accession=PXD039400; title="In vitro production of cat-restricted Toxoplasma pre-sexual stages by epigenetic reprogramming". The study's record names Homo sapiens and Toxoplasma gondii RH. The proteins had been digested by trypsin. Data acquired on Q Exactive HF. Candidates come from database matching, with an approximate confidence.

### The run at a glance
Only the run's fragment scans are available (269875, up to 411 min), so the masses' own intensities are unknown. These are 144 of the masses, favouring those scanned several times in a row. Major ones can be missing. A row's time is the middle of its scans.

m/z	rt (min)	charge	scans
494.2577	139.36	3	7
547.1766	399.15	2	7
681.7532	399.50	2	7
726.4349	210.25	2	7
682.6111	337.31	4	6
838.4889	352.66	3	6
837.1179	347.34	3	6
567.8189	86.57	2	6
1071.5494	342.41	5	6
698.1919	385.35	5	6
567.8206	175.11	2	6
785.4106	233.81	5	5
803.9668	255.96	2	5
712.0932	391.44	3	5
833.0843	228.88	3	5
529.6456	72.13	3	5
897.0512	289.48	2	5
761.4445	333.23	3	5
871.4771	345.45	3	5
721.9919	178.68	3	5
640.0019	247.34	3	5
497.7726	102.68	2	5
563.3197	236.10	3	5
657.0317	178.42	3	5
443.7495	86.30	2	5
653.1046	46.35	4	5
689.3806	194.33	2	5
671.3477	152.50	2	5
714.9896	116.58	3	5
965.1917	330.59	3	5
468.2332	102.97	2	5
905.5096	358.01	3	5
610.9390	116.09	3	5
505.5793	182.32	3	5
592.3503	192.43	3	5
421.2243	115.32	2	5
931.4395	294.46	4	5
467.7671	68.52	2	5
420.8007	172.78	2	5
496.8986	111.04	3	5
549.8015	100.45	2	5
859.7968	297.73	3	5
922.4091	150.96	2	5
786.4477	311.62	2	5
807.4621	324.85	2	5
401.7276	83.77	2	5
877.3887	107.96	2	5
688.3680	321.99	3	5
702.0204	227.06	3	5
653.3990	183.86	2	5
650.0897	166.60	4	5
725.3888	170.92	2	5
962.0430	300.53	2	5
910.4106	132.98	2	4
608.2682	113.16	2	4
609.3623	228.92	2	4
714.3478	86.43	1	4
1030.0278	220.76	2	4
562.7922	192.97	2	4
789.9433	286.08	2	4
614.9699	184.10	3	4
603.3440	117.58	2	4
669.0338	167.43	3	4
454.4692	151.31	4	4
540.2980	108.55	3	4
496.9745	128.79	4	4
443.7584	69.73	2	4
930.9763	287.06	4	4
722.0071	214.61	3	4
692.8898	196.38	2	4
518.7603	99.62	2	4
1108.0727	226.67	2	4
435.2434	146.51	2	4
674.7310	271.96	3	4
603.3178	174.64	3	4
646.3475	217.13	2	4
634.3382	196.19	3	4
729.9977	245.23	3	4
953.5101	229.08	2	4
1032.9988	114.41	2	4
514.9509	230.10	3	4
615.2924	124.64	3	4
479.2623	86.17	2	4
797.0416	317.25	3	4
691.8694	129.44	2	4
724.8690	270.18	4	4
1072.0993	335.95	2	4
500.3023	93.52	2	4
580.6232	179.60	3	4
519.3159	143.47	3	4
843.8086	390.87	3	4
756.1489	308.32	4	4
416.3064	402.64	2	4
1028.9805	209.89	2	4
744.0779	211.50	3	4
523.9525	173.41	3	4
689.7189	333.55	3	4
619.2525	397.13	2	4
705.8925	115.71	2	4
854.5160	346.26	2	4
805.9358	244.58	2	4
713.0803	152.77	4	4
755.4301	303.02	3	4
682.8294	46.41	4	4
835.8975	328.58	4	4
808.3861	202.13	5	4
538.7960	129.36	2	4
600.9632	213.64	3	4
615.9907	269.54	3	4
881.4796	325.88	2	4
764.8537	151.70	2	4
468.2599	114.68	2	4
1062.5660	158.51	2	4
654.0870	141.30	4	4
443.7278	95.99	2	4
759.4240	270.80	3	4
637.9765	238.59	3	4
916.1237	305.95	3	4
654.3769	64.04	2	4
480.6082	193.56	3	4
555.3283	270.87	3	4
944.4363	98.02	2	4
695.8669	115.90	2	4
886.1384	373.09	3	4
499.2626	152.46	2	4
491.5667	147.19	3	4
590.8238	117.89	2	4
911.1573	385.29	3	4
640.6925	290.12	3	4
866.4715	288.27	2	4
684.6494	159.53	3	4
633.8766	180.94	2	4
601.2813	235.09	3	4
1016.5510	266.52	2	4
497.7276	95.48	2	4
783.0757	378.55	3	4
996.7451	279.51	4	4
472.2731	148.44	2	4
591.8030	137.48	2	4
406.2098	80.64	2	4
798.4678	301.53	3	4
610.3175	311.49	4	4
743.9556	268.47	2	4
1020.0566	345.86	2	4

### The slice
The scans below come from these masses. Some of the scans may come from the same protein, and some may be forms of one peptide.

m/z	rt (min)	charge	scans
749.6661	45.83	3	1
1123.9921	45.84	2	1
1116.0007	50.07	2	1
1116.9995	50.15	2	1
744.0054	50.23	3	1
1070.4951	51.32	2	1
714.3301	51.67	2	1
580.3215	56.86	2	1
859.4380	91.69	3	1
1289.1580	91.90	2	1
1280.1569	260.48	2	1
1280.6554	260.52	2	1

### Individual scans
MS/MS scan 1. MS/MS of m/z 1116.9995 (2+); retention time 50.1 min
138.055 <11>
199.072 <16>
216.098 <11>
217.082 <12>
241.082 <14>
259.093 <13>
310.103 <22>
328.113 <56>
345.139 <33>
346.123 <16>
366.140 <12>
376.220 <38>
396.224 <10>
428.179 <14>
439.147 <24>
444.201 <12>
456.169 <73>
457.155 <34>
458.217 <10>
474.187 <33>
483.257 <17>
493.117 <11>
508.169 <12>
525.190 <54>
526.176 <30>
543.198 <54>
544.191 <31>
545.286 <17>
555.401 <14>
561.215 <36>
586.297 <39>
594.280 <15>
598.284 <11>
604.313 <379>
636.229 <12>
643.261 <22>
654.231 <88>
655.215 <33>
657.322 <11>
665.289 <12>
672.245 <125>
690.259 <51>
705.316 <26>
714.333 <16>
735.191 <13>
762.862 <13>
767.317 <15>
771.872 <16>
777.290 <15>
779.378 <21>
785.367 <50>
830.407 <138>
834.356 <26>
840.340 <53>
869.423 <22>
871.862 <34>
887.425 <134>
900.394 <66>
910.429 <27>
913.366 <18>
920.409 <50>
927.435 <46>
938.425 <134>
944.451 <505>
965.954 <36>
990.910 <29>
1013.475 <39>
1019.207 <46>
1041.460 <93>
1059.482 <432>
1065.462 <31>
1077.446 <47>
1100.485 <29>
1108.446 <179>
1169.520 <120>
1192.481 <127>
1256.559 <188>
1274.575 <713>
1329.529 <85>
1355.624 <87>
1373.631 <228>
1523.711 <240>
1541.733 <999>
Assignments: 376.220 [y3] | 604.313 [y5] | 830.407 [y7] | 887.425 [y8] | 944.451 [y9] | 1059.482 [y10] | 594.280 [y11 2+] | 1274.575 [y12] | 1373.631 [y13] | 1541.733 [y15] | 216.098 [b2] | 345.139 [b3] | 474.187 [b4] | 561.215 [b5] | 690.259 [b6] | 586.297 [y5-H2O] | 869.423 [y8-H2O] | 927.435 [y9-NH3] | 1041.460 [y10-H2O] | 1169.520 [y11-H2O] | 1256.559 [y12-H2O] | 1355.624 [y13-H2O] | 714.333 [y14-NH3 2+] | 1523.711 [y15-H2O] | 762.862 [y15-NH3 2+] | 199.072 [b2-NH3] | 328.113 [b3-NH3] | 456.169 [b4-H2O] | 457.155 [b4-NH3] | 543.198 [b5-H2O] | 544.191 [b5-NH3] | 672.245 [b6-H2O] | 840.340 [b8-H2O] | 217.082 [int(SE)] | 241.082 [int(EE-H2O)] | 259.093 [int(EE)] | 346.123 [int(SEE)] | 483.257 [int(PAVSQ)] | 598.284 [int(PAVSQN[Deamidated])]
Leading candidate: QSEESEPAVSQN[Deamidated]GGPEPMTQK via the M+2 peak (prob. 90%)

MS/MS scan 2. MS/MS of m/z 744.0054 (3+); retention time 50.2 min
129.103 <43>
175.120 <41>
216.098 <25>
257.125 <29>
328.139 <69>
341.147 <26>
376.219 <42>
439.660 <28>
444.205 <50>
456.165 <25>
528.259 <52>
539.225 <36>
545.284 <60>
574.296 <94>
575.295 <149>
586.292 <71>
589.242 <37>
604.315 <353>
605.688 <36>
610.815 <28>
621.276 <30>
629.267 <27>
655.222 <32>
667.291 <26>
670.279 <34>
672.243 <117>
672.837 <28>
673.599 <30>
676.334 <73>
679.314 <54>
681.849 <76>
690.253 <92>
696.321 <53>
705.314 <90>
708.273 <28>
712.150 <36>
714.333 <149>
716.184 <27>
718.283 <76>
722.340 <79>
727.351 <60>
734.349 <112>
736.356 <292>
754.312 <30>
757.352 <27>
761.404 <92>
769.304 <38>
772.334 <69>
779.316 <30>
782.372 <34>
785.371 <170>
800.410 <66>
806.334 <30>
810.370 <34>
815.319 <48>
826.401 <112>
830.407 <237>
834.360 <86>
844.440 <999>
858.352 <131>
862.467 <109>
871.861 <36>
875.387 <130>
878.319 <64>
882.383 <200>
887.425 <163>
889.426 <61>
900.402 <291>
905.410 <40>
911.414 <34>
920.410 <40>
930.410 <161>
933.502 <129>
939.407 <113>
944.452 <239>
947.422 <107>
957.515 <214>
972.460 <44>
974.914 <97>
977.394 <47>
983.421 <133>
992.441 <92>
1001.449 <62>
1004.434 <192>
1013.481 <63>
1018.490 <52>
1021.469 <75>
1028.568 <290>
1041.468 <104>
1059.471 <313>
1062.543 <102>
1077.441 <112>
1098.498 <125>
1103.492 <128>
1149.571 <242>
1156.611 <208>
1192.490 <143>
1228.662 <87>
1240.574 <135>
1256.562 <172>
Assignments: 376.219 [y3] | 604.315 [y5] | 830.407 [y7] | 887.425 [y8] | 944.452 [y9] | 722.340 [y14 2+] | 216.098 [b2] | 690.253 [b6] | 858.352 [b8] | 129.103 [y1-H2O] | 586.292 [y5-H2O] | 1041.468 [y10-NH3] | 1256.562 [y12-NH3] | 826.401 [y16-H2O 2+] | 456.165 [b4-H2O] | 672.243 [b6-H2O] | 769.304 [b7-H2O] | 939.407 [b9-H2O] | 341.147 [int(GGPE)]
Leading candidate: QSEESEPAVSQNGGPEPMTQK (prob. 90%)

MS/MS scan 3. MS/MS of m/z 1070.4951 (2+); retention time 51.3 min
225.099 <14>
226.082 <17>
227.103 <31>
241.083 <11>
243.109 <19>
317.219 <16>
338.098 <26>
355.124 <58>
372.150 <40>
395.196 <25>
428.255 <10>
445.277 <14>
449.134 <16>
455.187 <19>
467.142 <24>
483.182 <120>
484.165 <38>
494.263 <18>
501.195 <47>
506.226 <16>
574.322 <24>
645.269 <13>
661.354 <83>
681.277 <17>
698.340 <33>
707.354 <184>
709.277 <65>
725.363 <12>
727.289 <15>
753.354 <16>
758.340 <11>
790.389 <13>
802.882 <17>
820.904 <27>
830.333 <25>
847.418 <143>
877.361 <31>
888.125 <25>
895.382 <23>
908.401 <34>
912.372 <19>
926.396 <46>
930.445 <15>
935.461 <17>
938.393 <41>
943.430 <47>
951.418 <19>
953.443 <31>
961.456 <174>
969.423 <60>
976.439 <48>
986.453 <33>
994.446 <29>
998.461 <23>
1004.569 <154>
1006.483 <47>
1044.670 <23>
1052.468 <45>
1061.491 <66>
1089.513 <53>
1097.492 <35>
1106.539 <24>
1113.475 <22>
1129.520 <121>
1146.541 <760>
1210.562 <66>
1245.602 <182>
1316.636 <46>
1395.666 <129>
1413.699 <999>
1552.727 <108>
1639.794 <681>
Assignments: 317.219 [y3] | 445.277 [y4] | 574.322 [y5] | 661.354 [y6] | 790.389 [y7] | 847.418 [y8] | 961.456 [y9] | 1089.513 [y10] | 1146.541 [y11] | 1245.602 [y12] | 1316.636 [y13] | 1413.699 [y14] | 707.354 [y14 2+] | 1639.794 [y16] | 243.109 [b2] | 372.150 [b3] | 501.195 [b4] | 727.289 [b6] | 895.382 [b8] | 994.446 [b9] | 428.255 [y4-NH3] | 1129.520 [y11-NH3] | 698.340 [y14-H2O 2+] | 225.099 [b2-H2O] | 226.082 [b2-NH3] | 355.124 [b3-NH3] | 483.182 [b4-H2O] | 484.165 [b4-NH3] | 709.277 [b6-H2O] | 877.361 [b8-H2O] | 976.439 [b9-H2O] | 1061.491 [prec-H2O 2+] | 227.103 [int(EP)] | 395.196 [int(PEPA)] | 494.263 [int(PEPAV)]
Leading candidate: QNEEPEPAVGQNGESEQLGK (prob. 99%)

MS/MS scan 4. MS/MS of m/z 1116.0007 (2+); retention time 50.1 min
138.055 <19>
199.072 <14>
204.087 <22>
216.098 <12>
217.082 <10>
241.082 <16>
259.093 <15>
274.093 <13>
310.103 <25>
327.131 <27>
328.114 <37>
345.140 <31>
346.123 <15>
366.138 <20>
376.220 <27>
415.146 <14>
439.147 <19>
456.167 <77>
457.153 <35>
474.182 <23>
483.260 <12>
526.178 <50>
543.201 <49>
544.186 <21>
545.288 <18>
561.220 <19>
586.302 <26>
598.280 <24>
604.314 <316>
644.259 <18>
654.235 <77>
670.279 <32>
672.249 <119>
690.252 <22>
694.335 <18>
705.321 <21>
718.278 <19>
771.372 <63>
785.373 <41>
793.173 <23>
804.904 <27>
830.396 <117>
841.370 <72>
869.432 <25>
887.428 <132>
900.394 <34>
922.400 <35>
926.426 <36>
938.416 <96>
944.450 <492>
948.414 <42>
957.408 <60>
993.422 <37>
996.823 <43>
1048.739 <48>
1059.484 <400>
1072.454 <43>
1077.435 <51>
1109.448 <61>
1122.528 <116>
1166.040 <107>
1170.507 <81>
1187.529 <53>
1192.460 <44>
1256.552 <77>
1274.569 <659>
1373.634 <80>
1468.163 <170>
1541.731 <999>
Against scan 2, this peptide measures about 0.99 Da heavier. The peaks in common include scan 2's b2, b6, y3, y5, y7, y8 and y9.
Assignments: 376.220 [y3] | 604.314 [y5] | 830.396 [y7] | 887.428 [y8] | 944.450 [y9] | 1059.484 [y10] | 1187.529 [y11] | 1274.569 [y12] | 1373.634 [y13] | 1541.731 [y15] | 771.372 [y15 2+] | 216.098 [b2] | 345.140 [b3] | 474.182 [b4] | 561.220 [b5] | 690.252 [b6] | 957.408 [b9] | 586.302 [y5-H2O] | 869.432 [y8-H2O] | 926.426 [y9-H2O] | 1170.507 [y11-NH3] | 1256.552 [y12-H2O] | 199.072 [b2-NH3] | 327.131 [b3-H2O] | 328.114 [b3-NH3] | 456.167 [b4-H2O] | 457.153 [b4-NH3] | 543.201 [b5-H2O] | 544.186 [b5-NH3] | 672.249 [b6-H2O] | 217.082 [int(SE)] | 241.082 [int(EE-H2O)] | 259.093 [int(EE)] | 346.123 [int(SEE)] | 598.280 [int(PAVSQN[Deamidated])]
Leading candidate: QSEESEPAVSQN[Deamidated]GGPEPMTQK (prob. 99%)

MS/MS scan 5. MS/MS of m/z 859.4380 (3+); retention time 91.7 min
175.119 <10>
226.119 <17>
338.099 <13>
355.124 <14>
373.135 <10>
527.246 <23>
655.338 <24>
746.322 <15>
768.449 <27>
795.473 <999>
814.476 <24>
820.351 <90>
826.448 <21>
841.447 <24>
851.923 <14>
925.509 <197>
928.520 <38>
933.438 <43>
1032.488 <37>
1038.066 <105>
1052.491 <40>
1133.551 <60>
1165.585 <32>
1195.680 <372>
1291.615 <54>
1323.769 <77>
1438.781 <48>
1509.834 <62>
Assignments: 175.119 [y1] | 814.476 [y7] | 928.520 [y8] | 1195.680 [y11] | 1323.769 [y12] | 1509.834 [y14] | 925.509 [y18 2+] | 1038.066 [y20 2+] | 373.135 [b3] | 355.124 [b3-H2O] | 527.246 [int(PTAAAD)]
Leading candidate: ENEEPQPTAAADKPAVNAQLLVDR (prob. 90%)

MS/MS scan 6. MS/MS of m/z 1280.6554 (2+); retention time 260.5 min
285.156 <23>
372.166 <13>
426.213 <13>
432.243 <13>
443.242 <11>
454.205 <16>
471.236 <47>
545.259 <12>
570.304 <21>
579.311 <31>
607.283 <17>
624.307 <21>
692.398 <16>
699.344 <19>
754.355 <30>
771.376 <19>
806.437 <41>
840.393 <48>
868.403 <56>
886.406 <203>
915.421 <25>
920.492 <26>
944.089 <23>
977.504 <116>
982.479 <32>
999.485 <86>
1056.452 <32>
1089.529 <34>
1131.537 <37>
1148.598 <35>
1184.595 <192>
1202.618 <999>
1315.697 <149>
Assignments: 432.243 [y4] | 579.311 [y5] | 692.398 [y6] | 806.437 [y8] | 920.492 [y9] | 977.504 [y10] | 1202.618 [y12] | 1315.697 [y13] | 285.156 [b3] | 471.236 [b4] | 570.304 [b5] | 699.344 [b6] | 915.421 [b8] | 1184.595 [y12-H2O] | 454.205 [b4-NH3] | 1056.452 [b10-NH3] | 443.242 [a4] | 372.166 [int(NAW)]
Leading candidate: VNAWVEDTTGGLIPQGNGGIFDIGK via the M+2 peak (prob. 99%)

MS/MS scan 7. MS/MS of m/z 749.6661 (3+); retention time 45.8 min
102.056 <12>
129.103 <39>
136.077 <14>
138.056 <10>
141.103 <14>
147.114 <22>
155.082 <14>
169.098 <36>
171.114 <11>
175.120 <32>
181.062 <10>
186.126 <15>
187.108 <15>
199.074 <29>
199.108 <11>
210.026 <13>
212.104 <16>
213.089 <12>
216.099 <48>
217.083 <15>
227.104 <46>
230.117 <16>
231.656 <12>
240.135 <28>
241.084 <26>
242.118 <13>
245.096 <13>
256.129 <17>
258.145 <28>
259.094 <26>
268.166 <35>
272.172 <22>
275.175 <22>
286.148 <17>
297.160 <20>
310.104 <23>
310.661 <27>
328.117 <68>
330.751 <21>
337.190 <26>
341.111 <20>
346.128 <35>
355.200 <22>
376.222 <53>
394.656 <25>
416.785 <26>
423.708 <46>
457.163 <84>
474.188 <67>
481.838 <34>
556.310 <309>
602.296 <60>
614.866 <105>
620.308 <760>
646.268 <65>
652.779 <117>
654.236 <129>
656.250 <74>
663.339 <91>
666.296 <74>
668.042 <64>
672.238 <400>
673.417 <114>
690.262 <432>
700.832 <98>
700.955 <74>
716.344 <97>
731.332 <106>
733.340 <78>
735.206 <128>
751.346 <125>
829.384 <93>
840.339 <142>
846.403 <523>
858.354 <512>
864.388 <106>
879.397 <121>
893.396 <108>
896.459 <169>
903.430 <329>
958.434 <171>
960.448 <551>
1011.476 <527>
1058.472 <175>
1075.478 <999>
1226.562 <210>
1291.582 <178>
Compared with scan 4, the neutral mass is about 15.99 Da heavier. The peaks in common include scan 4's b2, b4, b6 and y3. Moved by the same mass: that scan's y5 to 620.308, y7 to 846.403, y8 to 903.430, y9 to 960.448, y10 to 1075.478.
Assignments: 147.114 [y1] | 275.175 [y2] | 376.222 [y3] | 620.308 [y5] | 310.661 [y5 2+] | 846.403 [y7] | 423.708 [y7 2+] | 903.430 [y8] | 960.448 [y9] | 1075.478 [y10] | 216.099 [b2] | 474.188 [b4] | 690.262 [b6] | 858.354 [b8] | 129.103 [y1-H2O] | 258.145 [y2-NH3] | 556.310 [y5-CH4SO] | 602.296 [y5-H2O] | 829.384 [y7-NH3] | 896.459 [y9-CH4SO] | 1011.476 [y10-CH4SO] | 199.074 [b2-NH3] | 328.117 [b3-NH3] | 457.163 [b4-NH3] | 840.339 [b8-H2O] | 141.103 [int(PA-CO)] | 155.082 [int(GP)] | 169.098 [int(PA)] | 171.114 [int(AV)] | 187.108 [int(VS)] | 199.108 [int(EP-CO)] | 212.104 [int(GGP)] | 217.083 [int(SE)] | 227.104 [int(EP)] | 230.117 [int(TQ)] | 241.084 [int(EE-H2O)] | 245.096 [int(PM[Oxidation])] | 259.094 [int(EE)] | 268.166 [int(PAV)] | 346.128 [int(SEE)] | 355.200 [int(PAVS)] | 102.056 [imm E]
Leading candidate: QSEESEPAVSQN[Deamidated]GGPEPM[Oxidation]TQK (prob. 90%)

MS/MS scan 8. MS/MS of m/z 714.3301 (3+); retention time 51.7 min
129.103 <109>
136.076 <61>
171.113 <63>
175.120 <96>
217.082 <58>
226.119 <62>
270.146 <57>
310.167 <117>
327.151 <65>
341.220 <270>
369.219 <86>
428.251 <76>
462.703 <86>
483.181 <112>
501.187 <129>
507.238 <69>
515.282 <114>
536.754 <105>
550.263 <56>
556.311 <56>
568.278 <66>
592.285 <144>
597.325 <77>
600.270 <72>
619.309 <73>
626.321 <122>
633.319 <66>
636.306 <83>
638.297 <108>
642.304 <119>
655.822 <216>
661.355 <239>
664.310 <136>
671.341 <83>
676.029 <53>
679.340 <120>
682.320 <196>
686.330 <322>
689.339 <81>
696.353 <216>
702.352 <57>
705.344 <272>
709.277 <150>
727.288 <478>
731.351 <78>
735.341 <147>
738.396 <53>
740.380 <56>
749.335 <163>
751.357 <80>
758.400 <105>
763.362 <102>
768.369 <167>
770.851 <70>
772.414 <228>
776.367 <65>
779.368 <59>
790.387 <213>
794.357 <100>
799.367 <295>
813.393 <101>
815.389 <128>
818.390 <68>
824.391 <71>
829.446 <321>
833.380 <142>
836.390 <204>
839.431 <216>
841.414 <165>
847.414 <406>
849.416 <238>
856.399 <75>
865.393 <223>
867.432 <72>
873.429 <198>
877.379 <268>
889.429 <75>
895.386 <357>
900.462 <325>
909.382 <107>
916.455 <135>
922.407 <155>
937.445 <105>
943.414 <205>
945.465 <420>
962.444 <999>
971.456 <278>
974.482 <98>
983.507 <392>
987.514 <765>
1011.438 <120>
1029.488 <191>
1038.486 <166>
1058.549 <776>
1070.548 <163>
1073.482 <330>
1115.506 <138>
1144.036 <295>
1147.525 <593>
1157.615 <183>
Compared with scan 3, the neutral mass is about 0.99 Da heavier. The peaks in common include that scan's b4, b6, b8, y6, y7 and y8. Shifted by that mass: scan 3's y9 to 962.444, y11 to 1147.525.
Assignments: 661.355 [y6] | 790.387 [y7] | 847.414 [y8] | 962.444 [y9] | 1147.525 [y11] | 501.187 [b4] | 727.288 [b6] | 895.386 [b8] | 129.103 [y1-H2O] | 428.251 [y4-NH3] | 556.311 [y5-H2O] | 1073.482 [y10-NH3] | 536.754 [y10-H2O 2+] | 763.362 [y15-H2O 2+] | 483.181 [b4-H2O] | 709.277 [b6-H2O] | 877.379 [b8-H2O]
Leading candidate: QNEEPEPAVGQN[Deamidated]GESEQLGK (prob. 90%)

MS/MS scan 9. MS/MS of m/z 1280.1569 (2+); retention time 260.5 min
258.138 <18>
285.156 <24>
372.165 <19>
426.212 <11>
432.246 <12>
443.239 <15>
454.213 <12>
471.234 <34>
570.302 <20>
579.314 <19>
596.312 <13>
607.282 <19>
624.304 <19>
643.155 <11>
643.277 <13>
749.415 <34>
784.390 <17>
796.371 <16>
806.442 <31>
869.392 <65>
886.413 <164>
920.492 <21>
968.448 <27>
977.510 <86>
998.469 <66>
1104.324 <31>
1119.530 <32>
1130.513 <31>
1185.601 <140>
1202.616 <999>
Assignments: 432.246 [y4] | 579.314 [y5] | 749.415 [y7] | 806.442 [y8] | 920.492 [y9] | 977.510 [y10] | 1202.616 [y12] | 285.156 [b3] | 471.234 [b4] | 570.302 [b5] | 1130.513 [b11] | 1185.601 [y12-NH3] | 454.213 [b4-NH3] | 796.371 [b7-H2O] | 998.469 [b9-H2O] | 443.239 [a4] | 372.165 [int(NAW)]
Leading candidate: VNAWVEDTTGGLIPQGNGGIFDIGK via the M+1 peak (prob. 90%)

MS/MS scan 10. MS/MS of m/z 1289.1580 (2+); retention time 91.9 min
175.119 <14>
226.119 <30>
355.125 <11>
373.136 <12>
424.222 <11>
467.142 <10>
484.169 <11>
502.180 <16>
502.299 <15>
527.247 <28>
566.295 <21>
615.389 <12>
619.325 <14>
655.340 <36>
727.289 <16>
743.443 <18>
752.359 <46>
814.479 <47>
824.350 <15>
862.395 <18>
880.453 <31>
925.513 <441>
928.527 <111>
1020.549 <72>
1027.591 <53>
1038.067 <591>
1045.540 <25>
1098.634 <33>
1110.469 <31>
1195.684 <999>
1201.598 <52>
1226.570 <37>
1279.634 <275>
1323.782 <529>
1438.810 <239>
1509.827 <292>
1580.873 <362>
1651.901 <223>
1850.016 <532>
Assignments: 175.119 [y1] | 502.299 [y4] | 615.389 [y5] | 743.443 [y6] | 814.479 [y7] | 928.527 [y8] | 1027.591 [y9] | 1098.634 [y10] | 1195.684 [y11] | 1323.782 [y12] | 1438.810 [y13] | 1509.827 [y14] | 1580.873 [y15] | 1651.901 [y16] | 1850.016 [y18] | 925.513 [y18 2+] | 1038.067 [y20 2+] | 373.136 [b3] | 502.180 [b4] | 727.289 [b6] | 824.350 [b7] | 1201.598 [b23 2+] | 355.125 [b3-H2O] | 484.169 [b4-H2O] | 1279.634 [prec-H2O 2+] | 226.119 [int(PQ)] | 424.222 [int(PQPT)] | 527.247 [int(PTAAAD)] | 566.295 [int(PQPTAA)]
Leading candidate: ENEEPQPTAAADKPAVNAQLLVDR via the M+1 peak (prob. 99%)

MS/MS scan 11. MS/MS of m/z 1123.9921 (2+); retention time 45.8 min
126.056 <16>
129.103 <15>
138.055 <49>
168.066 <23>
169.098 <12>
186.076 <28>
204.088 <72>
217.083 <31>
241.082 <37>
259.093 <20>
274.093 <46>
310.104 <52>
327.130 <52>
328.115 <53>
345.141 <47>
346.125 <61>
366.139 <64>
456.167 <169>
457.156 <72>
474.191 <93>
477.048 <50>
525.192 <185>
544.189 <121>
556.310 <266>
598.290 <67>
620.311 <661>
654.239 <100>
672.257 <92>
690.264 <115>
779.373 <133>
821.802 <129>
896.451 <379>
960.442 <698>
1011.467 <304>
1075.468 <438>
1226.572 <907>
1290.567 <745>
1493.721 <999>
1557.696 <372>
Same neutral mass as scan 7, in a different charge state and at about the same time. Shared peaks include scan 7's b4, b6, y5, y9 and y10.
Assignments: 620.311 [y5] | 960.442 [y9] | 1075.468 [y10] | 1290.567 [y12] | 1557.696 [y15] | 779.373 [y15 2+] | 345.141 [b3] | 474.191 [b4] | 690.264 [b6] | 129.103 [y1-H2O] | 556.310 [y5-CH4SO] | 896.451 [y9-CH4SO] | 1226.572 [y12-CH4SO] | 1493.721 [y15-CH4SO] | 327.130 [b3-H2O] | 328.115 [b3-NH3] | 456.167 [b4-H2O] | 457.156 [b4-NH3] | 544.189 [b5-NH3] | 672.257 [b6-H2O] | 169.098 [int(PA)] | 217.083 [int(SE)] | 241.082 [int(EE-H2O)] | 259.093 [int(EE)] | 346.125 [int(SEE)]
Leading candidate: QSEESEPAVSQN[Deamidated]GGPEPM[Oxidation]TQK (prob. 90%)

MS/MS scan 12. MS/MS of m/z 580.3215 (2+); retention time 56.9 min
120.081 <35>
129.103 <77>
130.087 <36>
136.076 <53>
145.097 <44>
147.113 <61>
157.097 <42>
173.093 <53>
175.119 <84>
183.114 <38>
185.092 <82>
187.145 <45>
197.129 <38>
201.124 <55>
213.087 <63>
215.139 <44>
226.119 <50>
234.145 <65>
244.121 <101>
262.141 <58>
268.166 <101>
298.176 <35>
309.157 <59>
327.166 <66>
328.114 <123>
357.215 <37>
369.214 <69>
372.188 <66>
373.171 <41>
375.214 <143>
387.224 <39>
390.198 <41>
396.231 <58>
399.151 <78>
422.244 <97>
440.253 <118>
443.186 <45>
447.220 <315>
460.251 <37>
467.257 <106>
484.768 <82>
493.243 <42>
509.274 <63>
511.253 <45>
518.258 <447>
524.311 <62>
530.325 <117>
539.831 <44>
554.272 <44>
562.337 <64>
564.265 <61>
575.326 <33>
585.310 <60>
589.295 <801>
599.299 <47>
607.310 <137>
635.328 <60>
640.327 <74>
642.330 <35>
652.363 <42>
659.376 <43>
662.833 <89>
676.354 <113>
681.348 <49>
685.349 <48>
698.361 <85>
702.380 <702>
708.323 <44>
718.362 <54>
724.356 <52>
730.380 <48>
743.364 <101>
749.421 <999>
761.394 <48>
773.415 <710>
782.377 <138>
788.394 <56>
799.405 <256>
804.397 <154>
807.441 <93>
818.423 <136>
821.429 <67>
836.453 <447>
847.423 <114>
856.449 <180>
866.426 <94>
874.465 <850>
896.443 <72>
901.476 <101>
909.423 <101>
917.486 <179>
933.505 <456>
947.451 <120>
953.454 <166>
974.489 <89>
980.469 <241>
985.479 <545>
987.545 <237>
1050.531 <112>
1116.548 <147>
Assignments: 147.113 [y1] | 262.141 [y2] | 390.198 [y3] | 447.220 [y4] | 518.258 [y5] | 589.295 [y6] | 702.380 [y7] | 773.415 [y8] | 874.465 [y9] | 987.545 [y10] | 173.093 [b2] | 387.224 [b4] | 129.103 [y1-H2O] | 130.087 [y1-NH3] | 372.188 [y3-H2O] | 373.171 [y3-NH3] | 685.349 [y7-NH3] | 856.449 [y9-H2O] | 268.166 [b3-H2O] | 369.214 [b4-H2O] | 440.253 [b5-H2O] | 145.097 [a2] | 357.215 [int(TAIA)]
Leading candidate: ATLTAIAAGQDK (prob. 99%)

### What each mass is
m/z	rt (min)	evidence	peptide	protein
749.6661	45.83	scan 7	QSEESEPAVSQN[Deamidated]GGPEPM[Oxidation]TQK	Putative transmembrane protein (A0A0F7UMW9)
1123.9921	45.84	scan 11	QSEESEPAVSQN[Deamidated]GGPEPM[Oxidation]TQK	Putative transmembrane protein (A0A0F7UMW9)
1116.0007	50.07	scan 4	QSEESEPAVSQN[Deamidated]GGPEPMTQK	Putative transmembrane protein (A0A0F7UMW9)
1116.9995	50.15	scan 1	QSEESEPAVSQN[Deamidated]GGPEPMTQK via the M+2 peak	Putative transmembrane protein (A0A0F7UMW9)
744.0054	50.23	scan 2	QSEESEPAVSQNGGPEPMTQK	Putative transmembrane protein (A0A0F7UMW9)
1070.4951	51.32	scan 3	QNEEPEPAVGQNGESEQLGK	Putative transmembrane protein (A0A0F7UMW9)
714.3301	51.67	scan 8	QNEEPEPAVGQN[Deamidated]GESEQLGK	Putative transmembrane protein (A0A0F7UMW9)
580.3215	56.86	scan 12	ATLTAIAAGQDK	Putative transmembrane protein (A0A0F7UMW9)
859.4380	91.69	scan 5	ENEEPQPTAAADKPAVNAQLLVDR	Putative transmembrane protein (A0A0F7UMW9)
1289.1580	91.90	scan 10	ENEEPQPTAAADKPAVNAQLLVDR via the M+1 peak	Putative transmembrane protein (A0A0F7UMW9)
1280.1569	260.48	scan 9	VNAWVEDTTGGLIPQGNGGIFDIGK via the M+1 peak	Putative transmembrane protein (A0A0F7UMW9)
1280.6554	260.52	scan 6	VNAWVEDTTGGLIPQGNGGIFDIGK via the M+2 peak	Putative transmembrane protein (A0A0F7UMW9)

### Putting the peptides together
- Scans 1, 2, 3, 4, 5, 6, 7, 8, 9, 10, 11 and 12: 5 peptides of Putative transmembrane protein (BN1205_014440, A0A0F7UMW9, Toxoplasma gondii). These scans cover residues 83-103, 113-132, 153-176 and 281-317 of its 538 residues.